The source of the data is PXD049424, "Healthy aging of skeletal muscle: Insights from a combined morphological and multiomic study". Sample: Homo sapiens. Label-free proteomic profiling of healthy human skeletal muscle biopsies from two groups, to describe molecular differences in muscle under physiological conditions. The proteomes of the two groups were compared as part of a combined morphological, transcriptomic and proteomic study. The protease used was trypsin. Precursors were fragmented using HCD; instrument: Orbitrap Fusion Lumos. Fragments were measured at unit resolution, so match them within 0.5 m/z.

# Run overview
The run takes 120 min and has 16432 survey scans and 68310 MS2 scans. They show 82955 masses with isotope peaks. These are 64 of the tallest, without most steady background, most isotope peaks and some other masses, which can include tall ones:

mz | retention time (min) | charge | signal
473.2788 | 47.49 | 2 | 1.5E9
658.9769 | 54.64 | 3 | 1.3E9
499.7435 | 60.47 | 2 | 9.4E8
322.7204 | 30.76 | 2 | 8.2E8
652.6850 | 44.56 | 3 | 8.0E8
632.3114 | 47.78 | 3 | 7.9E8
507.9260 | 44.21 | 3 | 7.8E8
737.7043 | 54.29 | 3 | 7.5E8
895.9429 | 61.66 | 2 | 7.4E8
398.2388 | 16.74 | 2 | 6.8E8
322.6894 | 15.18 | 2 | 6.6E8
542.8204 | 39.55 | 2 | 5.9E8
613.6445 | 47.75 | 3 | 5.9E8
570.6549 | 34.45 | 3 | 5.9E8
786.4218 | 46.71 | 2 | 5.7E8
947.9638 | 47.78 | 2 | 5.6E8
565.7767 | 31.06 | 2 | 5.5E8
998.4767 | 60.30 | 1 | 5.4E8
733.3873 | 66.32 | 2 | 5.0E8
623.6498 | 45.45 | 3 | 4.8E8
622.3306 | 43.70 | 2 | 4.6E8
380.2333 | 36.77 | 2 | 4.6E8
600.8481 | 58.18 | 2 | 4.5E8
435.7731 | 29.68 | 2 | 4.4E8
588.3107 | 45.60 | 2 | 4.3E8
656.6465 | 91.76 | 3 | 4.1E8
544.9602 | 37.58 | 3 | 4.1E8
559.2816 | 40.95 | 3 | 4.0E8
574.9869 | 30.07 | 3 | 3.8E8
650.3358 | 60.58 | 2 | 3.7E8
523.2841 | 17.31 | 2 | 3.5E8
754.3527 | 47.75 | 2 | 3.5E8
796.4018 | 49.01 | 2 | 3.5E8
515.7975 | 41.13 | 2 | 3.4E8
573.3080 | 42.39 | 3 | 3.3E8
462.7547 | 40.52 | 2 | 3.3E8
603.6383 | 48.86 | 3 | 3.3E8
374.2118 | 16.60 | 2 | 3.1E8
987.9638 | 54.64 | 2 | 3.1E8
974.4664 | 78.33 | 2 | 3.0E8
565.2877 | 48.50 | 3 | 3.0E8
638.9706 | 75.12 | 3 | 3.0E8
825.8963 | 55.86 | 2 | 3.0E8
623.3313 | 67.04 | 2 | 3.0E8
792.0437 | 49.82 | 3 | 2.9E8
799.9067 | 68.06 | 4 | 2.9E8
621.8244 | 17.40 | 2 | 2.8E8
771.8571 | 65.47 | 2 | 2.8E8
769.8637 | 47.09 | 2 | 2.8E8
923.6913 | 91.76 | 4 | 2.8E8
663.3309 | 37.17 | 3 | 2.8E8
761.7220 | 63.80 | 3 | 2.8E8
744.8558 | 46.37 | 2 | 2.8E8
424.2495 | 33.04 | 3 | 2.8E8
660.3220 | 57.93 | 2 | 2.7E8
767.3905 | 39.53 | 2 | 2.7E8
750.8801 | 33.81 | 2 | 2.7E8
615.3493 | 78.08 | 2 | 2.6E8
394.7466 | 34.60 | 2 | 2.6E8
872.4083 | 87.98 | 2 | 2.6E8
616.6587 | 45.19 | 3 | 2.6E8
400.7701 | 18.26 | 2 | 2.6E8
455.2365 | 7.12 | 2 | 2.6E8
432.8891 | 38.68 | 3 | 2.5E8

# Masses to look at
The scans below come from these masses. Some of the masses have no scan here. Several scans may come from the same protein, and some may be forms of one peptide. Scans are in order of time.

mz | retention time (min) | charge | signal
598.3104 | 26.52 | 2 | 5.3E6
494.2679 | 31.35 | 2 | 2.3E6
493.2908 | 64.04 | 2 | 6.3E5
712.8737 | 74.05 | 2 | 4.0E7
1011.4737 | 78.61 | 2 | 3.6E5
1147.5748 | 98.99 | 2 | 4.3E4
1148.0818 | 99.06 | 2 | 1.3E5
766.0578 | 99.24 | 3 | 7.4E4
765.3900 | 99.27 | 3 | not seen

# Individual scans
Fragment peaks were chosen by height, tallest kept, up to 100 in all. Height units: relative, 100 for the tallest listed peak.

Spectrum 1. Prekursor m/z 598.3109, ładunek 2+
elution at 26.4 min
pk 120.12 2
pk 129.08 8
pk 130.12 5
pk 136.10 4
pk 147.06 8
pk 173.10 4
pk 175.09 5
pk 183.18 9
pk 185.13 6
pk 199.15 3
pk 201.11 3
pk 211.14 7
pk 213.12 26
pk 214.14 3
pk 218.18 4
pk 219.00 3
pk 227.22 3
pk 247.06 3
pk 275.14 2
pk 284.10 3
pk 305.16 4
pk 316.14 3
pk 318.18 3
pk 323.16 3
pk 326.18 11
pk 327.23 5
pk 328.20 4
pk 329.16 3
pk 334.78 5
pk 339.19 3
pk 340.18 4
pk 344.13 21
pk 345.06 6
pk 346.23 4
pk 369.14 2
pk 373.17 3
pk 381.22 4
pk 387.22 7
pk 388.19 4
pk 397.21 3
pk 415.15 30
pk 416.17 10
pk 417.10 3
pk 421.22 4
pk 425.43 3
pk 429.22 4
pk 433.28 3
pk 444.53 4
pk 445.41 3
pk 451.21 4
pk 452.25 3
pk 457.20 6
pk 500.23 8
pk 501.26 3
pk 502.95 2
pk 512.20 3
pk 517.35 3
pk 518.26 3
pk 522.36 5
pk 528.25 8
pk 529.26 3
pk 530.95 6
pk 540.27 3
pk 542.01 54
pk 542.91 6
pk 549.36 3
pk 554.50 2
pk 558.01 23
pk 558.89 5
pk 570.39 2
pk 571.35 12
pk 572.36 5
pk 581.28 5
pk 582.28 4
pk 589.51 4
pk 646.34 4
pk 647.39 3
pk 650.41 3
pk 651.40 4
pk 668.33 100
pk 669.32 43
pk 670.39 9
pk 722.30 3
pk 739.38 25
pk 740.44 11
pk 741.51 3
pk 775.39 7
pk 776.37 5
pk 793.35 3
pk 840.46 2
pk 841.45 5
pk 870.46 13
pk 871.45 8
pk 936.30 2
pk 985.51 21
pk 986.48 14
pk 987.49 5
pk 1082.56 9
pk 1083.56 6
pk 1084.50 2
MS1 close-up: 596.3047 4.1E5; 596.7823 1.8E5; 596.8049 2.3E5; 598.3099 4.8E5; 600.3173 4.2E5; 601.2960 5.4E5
Candidates: {"IPDMAPPQQAK": "confident, 99%"}
Peaks accounted for: 147.06 -> y1; 218.18 -> y2; 346.23 -> y3; 571.35 -> y5; 668.33 -> y6; 739.38 -> y7; 870.46 -> y8; 985.51 -> y9; 1082.56 -> y10; 542.01 -> y10++; 211.14 -> b2; 326.18 -> b3; 528.25 -> b5; 129.08 -> y1-H2O; 201.11 -> y2-NH3; 183.18 -> a2; 429.22 -> a4; 500.23 -> a5; 529.26 -> b5 isotope; 572.36 -> y5 isotope; 669.32 -> y6 isotope; 740.44 -> y7 isotope; 871.45 -> y8 isotope; 986.48 -> y9 isotope; 1083.56 -> y10 isotope

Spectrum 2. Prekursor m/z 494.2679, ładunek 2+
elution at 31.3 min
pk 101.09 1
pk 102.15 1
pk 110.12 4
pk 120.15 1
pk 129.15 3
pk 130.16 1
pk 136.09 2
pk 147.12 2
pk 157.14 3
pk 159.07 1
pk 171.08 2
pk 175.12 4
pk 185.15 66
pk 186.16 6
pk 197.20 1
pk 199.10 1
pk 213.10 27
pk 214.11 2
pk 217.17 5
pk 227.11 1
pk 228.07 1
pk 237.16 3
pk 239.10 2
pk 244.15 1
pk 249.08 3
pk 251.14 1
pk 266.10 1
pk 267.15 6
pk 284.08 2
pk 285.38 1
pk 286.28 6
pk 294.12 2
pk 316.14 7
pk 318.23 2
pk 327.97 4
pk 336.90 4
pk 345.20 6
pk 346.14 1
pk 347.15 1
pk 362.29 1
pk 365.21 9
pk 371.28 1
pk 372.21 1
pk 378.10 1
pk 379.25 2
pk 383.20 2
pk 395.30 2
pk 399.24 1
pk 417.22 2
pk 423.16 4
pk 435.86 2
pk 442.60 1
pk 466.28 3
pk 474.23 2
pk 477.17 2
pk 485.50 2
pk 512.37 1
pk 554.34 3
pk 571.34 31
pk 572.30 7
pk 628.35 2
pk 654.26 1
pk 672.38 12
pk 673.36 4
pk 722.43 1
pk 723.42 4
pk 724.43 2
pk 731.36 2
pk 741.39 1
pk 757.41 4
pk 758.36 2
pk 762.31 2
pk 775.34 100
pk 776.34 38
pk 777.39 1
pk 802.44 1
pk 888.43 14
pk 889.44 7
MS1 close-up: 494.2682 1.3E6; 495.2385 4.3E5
Candidates: {"VLCTPEGIR": "probable, 90%"}
Peaks accounted for: 175.12 -> y1; 345.20 -> y3; 474.23 -> y4; 571.34 -> y5; 286.28 -> y5++; 672.38 -> y6; 336.90 -> y6++; 775.34 -> y7; 888.43 -> y8; 213.10 -> b2; 316.14 -> b3; 157.14 -> y1-H2O; 554.34 -> y5-NH3; 757.41 -> y7-H2O; 185.15 -> a2; 572.30 -> y5 isotope; 673.36 -> y6 isotope; 776.34 -> y7 isotope; 889.44 -> y8 isotope

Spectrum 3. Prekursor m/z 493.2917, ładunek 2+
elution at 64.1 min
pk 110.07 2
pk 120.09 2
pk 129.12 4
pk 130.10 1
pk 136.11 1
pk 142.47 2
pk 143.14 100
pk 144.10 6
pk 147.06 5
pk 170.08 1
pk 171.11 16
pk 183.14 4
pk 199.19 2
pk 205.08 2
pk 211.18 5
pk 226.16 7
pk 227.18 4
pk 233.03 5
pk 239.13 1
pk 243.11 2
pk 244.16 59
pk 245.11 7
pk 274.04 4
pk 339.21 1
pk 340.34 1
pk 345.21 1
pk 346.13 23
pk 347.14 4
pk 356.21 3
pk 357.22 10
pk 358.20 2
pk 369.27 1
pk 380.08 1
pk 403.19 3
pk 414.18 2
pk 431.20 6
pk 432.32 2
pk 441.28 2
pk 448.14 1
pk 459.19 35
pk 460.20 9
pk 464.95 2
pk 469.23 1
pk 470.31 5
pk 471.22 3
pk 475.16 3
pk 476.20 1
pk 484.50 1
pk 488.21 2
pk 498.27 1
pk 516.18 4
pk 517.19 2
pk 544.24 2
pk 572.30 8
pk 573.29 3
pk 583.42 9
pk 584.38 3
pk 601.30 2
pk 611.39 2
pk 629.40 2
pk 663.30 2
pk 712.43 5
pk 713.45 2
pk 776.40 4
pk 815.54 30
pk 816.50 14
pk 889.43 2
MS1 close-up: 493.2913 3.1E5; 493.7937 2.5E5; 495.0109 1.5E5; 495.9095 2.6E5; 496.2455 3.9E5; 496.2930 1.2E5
Candidates: {"GICELLIPK": "probable, 90%"}
Peaks accounted for: 147.06 -> y1; 244.16 -> y2; 357.22 -> y3; 470.31 -> y4; 583.42 -> y5; 712.43 -> y6; 815.54 -> y7; 171.11 -> b2; 274.04 -> b3; 403.19 -> b4; 516.18 -> b5; 629.40 -> b6; 129.12 -> y1-H2O; 226.16 -> y2-H2O; 143.14 -> a2; 358.20 -> y3 isotope; 584.38 -> y5 isotope; 713.45 -> y6 isotope; 816.50 -> y7 isotope

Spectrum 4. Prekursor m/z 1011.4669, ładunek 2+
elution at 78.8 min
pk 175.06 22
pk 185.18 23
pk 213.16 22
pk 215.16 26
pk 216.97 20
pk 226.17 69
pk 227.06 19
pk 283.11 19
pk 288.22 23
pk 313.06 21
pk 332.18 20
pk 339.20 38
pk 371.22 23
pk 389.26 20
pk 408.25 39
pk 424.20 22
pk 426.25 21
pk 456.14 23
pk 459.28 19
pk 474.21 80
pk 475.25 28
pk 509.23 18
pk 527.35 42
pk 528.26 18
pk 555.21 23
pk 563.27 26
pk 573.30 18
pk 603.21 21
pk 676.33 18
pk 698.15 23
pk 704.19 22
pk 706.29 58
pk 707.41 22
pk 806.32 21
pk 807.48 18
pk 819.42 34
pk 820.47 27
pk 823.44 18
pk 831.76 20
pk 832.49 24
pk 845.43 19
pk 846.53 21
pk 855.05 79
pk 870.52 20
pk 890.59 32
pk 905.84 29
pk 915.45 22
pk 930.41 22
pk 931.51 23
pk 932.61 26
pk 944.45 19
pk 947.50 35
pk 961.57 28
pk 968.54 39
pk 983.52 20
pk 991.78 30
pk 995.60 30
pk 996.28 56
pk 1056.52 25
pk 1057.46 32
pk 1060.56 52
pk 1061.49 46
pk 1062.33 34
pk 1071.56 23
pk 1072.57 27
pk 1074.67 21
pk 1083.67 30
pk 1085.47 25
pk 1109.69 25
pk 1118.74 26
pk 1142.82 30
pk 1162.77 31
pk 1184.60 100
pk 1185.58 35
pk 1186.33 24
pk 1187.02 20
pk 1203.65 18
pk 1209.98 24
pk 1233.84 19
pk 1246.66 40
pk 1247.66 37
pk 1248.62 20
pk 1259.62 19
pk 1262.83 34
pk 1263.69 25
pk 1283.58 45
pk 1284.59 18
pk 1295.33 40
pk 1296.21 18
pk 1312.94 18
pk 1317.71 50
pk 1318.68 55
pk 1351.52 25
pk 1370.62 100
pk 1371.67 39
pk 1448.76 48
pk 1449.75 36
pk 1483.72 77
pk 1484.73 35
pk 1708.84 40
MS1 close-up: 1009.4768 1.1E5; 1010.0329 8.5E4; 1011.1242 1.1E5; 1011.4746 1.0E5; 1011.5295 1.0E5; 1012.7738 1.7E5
Candidates: {"IGGSEEMAWLQICEPTEK isolated at M+1": "probable, 85%"}
Peaks accounted for: 474.21 -> y4; 603.21 -> y5; 706.29 -> y6; 819.42 -> y7; 947.50 -> y8; 1060.56 -> y9; 1246.66 -> y10; 1317.71 -> y11; 1448.76 -> y12; 573.30 -> b6; 704.19 -> b7; 961.57 -> b9; 1074.67 -> b10; 930.41 -> y8-NH3; 426.25 -> b5-H2O; 555.21 -> b6-H2O; 1056.52 -> b10-H2O; 1184.60 -> b11-H2O; 676.33 -> a7; 475.25 -> y4 isotope; 707.41 -> y6 isotope; 1185.58 -> b11-H2O isotope; 1247.66 -> y10 isotope; 1449.75 -> y12 isotope

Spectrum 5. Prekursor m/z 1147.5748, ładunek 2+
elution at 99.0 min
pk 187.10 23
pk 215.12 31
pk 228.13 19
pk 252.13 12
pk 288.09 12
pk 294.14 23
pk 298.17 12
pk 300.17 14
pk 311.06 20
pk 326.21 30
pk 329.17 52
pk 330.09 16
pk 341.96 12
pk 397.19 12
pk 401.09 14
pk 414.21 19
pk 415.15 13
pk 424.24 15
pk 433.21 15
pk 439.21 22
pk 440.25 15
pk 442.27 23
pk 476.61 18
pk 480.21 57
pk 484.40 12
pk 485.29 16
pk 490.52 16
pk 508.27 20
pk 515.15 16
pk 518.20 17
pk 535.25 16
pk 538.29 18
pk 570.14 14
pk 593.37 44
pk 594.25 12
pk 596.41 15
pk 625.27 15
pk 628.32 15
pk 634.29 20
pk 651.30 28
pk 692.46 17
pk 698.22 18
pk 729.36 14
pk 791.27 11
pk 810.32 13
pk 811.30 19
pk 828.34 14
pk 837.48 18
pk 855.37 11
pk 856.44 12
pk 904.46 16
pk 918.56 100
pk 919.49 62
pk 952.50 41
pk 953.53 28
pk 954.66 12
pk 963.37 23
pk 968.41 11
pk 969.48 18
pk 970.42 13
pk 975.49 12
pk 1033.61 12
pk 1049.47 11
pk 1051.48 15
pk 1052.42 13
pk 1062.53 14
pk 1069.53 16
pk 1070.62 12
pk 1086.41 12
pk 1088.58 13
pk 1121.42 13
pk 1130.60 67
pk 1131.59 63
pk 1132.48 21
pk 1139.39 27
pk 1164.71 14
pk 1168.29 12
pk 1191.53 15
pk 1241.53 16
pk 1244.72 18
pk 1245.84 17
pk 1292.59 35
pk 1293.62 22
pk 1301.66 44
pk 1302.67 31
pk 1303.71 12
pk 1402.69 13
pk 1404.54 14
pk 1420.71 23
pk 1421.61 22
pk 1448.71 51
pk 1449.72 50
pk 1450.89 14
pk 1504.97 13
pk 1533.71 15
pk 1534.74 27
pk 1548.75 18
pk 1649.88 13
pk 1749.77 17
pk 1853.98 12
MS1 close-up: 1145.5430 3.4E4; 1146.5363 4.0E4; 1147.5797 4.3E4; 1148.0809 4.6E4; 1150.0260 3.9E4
Candidates: {"TLNLTCTVFGNPDPEVIWFK": "probable, 90%"}
Peaks accounted for: 294.14 -> y2; 480.21 -> y3; 593.37 -> y4; 692.46 -> y5; 918.56 -> y7; 1033.61 -> y8; 1130.60 -> y9; 1244.72 -> y10; 1301.66 -> y11; 651.30 -> y11++; 1448.71 -> y12; 215.12 -> b2; 329.17 -> b3; 442.27 -> b4; 1164.71 -> b11; 424.24 -> b4-H2O; 628.32 -> b6-H2O; 729.36 -> b7-H2O; 828.34 -> b8-H2O; 975.49 -> b9-H2O; 187.10 -> a2; 414.21 -> a4; 594.25 -> y4 isotope; 919.49 -> y7 isotope; 1245.84 -> y10 isotope; 1302.67 -> y11 isotope; 1449.72 -> y12 isotope

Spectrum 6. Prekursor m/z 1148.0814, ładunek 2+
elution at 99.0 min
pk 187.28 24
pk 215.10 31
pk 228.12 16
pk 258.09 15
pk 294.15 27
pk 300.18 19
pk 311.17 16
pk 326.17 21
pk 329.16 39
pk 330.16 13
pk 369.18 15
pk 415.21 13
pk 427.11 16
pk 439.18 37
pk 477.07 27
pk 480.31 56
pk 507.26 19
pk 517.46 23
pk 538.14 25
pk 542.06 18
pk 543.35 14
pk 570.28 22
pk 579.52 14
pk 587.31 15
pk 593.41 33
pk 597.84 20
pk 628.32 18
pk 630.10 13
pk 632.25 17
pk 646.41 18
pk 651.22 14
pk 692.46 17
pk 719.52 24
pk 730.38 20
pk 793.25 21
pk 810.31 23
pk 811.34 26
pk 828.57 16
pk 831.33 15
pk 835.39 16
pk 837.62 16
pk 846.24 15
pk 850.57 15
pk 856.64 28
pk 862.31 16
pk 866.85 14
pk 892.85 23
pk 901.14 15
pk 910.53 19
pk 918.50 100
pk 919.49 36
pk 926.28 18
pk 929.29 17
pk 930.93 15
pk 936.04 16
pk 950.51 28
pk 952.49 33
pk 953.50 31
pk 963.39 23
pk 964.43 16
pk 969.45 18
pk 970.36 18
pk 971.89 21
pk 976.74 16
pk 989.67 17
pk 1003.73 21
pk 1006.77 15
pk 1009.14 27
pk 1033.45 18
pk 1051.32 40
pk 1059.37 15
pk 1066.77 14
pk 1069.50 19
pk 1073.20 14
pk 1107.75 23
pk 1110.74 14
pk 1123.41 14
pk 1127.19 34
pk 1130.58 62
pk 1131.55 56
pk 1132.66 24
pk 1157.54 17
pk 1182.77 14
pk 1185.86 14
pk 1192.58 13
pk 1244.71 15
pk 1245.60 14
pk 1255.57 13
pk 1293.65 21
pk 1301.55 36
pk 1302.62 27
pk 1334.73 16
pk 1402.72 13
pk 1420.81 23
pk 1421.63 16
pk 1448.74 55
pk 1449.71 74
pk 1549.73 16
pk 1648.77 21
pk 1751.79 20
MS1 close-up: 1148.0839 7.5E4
Candidates: {"TLNLTCTVFGNPDPEVIWFK isolated at M+1": "probable, 90%"}
Peaks accounted for: 294.15 -> y2; 480.31 -> y3; 593.41 -> y4; 692.46 -> y5; 918.50 -> y7; 1130.58 -> y9; 1244.71 -> y10; 1301.55 -> y11; 1448.74 -> y12; 1648.77 -> y14; 1751.79 -> y15; 215.10 -> b2; 329.16 -> b3; 543.35 -> b5; 646.41 -> b6; 311.17 -> b3-H2O; 628.32 -> b6-H2O; 730.38 -> b7-NH3; 1033.45 -> y8 or b10-NH3; 919.49 -> y7 isotope; 1131.55 -> y9 isotope; 1245.60 -> y10 isotope; 1302.62 -> y11 isotope

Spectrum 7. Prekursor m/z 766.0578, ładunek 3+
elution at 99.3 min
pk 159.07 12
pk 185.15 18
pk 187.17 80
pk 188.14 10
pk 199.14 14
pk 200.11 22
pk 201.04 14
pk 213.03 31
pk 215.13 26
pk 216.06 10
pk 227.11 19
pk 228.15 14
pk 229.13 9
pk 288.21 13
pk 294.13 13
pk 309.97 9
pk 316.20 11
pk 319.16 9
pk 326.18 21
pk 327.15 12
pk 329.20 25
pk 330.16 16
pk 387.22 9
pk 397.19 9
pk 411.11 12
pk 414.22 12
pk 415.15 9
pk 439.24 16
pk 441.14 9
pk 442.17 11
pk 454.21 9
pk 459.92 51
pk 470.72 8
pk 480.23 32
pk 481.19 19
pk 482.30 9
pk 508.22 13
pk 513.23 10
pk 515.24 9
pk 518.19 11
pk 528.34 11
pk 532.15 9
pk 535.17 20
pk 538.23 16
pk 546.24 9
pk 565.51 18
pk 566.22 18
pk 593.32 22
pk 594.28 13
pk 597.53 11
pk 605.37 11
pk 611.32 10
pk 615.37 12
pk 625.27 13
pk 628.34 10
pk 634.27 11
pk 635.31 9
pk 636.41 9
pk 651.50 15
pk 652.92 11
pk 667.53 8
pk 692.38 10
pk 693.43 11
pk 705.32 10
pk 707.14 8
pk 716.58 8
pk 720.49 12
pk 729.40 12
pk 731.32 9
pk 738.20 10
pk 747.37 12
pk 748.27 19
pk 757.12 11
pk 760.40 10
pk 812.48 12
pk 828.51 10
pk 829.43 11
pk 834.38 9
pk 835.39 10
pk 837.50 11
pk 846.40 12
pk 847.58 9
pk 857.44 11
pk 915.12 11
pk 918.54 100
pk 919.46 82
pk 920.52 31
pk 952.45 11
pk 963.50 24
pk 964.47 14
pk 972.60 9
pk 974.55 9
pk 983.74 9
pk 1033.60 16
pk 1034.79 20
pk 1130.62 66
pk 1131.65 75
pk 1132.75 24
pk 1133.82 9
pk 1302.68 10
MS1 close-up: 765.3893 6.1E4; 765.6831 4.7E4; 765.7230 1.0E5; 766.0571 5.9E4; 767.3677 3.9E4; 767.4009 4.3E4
Candidates: {"TLNLTCTVFGNPDPEVIWFK isolated at M+2": "probable, 85%"}
Peaks accounted for: 294.13 -> y2; 480.23 -> y3; 593.32 -> y4; 692.38 -> y5; 918.54 -> y7; 459.92 -> y7++; 1033.60 -> y8; 1130.62 -> y9; 651.50 -> y11++; 983.74 -> y17++; 215.13 -> b2; 329.20 -> b3; 747.37 -> b7; 846.40 -> b8; 628.34 -> b6-H2O; 729.40 -> b7-H2O; 829.43 -> b8-NH3; 187.17 -> a2; 159.07 -> Imm-W

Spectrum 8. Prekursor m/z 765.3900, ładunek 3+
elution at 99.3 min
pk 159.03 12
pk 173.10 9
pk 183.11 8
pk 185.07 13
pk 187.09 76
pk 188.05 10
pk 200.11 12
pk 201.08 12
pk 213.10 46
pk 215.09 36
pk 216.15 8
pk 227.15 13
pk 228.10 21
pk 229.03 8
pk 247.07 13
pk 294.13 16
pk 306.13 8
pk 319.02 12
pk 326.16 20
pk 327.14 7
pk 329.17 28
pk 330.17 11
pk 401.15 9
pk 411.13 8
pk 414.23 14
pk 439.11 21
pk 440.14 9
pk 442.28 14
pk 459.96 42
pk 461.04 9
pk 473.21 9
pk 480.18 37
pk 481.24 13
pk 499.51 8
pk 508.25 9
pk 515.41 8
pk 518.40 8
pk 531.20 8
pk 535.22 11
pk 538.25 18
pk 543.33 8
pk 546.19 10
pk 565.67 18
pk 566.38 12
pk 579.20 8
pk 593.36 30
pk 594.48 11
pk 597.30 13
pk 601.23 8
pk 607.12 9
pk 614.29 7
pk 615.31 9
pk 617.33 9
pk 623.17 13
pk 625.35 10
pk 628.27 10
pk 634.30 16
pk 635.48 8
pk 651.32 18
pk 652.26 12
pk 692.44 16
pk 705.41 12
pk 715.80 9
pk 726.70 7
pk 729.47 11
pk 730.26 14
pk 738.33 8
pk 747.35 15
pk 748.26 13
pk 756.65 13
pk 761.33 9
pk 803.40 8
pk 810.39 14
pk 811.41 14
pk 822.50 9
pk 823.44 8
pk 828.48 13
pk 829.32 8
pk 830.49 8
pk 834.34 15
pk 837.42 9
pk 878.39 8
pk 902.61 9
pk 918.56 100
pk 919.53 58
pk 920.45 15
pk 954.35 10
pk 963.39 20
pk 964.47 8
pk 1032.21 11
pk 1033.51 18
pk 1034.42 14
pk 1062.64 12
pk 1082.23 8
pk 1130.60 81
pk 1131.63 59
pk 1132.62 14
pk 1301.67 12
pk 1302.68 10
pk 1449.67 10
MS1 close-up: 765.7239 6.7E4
The same neutral mass as scan 5, in a different charge state and at about the same time. Recurring here: that scan's y3, y4, y5, y7, y8, y9, y11 and y11++.
Candidates: {"TLNLTCTVFGNPDPEVIWFK": "probable, 90%"}
Peaks accounted for: 294.13 -> y2; 480.18 -> y3; 593.36 -> y4; 692.44 -> y5; 918.56 -> y7; 459.96 -> y7++; 1033.51 -> y8; 1130.60 -> y9; 1301.67 -> y11; 651.32 -> y11++; 215.09 -> b2; 329.17 -> b3; 442.28 -> b4; 543.33 -> b5; 747.35 -> b7; 803.40 -> y6-H2O; 628.27 -> b6-H2O; 187.09 -> a2; 414.23 -> a4; 515.41 -> a5; 159.03 -> Imm-W; 481.24 -> y3 isotope; 594.48 -> y4 isotope; 919.53 -> y7 isotope; 1034.42 -> y8 isotope; 1131.63 -> y9 isotope; 1302.68 -> y11 isotope

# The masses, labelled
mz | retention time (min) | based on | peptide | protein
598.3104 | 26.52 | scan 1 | IPDMAPPQQAK | MYOM2
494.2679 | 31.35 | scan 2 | VLCTPEGIR | MYOM2
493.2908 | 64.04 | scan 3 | GICELLIPK | MYOM2
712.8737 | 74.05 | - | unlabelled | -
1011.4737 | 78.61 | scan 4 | IGGSEEMAWLQICEPTEK isolated at M+1 | MYOM2
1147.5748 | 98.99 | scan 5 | TLNLTCTVFGNPDPEVIWFK | MYOM2
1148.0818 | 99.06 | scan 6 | TLNLTCTVFGNPDPEVIWFK isolated at M+1 | MYOM2
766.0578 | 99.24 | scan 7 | TLNLTCTVFGNPDPEVIWFK isolated at M+2 | MYOM2
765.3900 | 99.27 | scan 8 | TLNLTCTVFGNPDPEVIWFK | MYOM2

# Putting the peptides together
- Scans 1, 2, 3, 4, 5, 6, 7 and 8: 5 peptides of Myomesin-2 (MYOM2, P54296). These scans cover residues 1181-1189, 1240-1248, 1279-1296, 1361-1380 and 1442-1452 of its 1465 residues.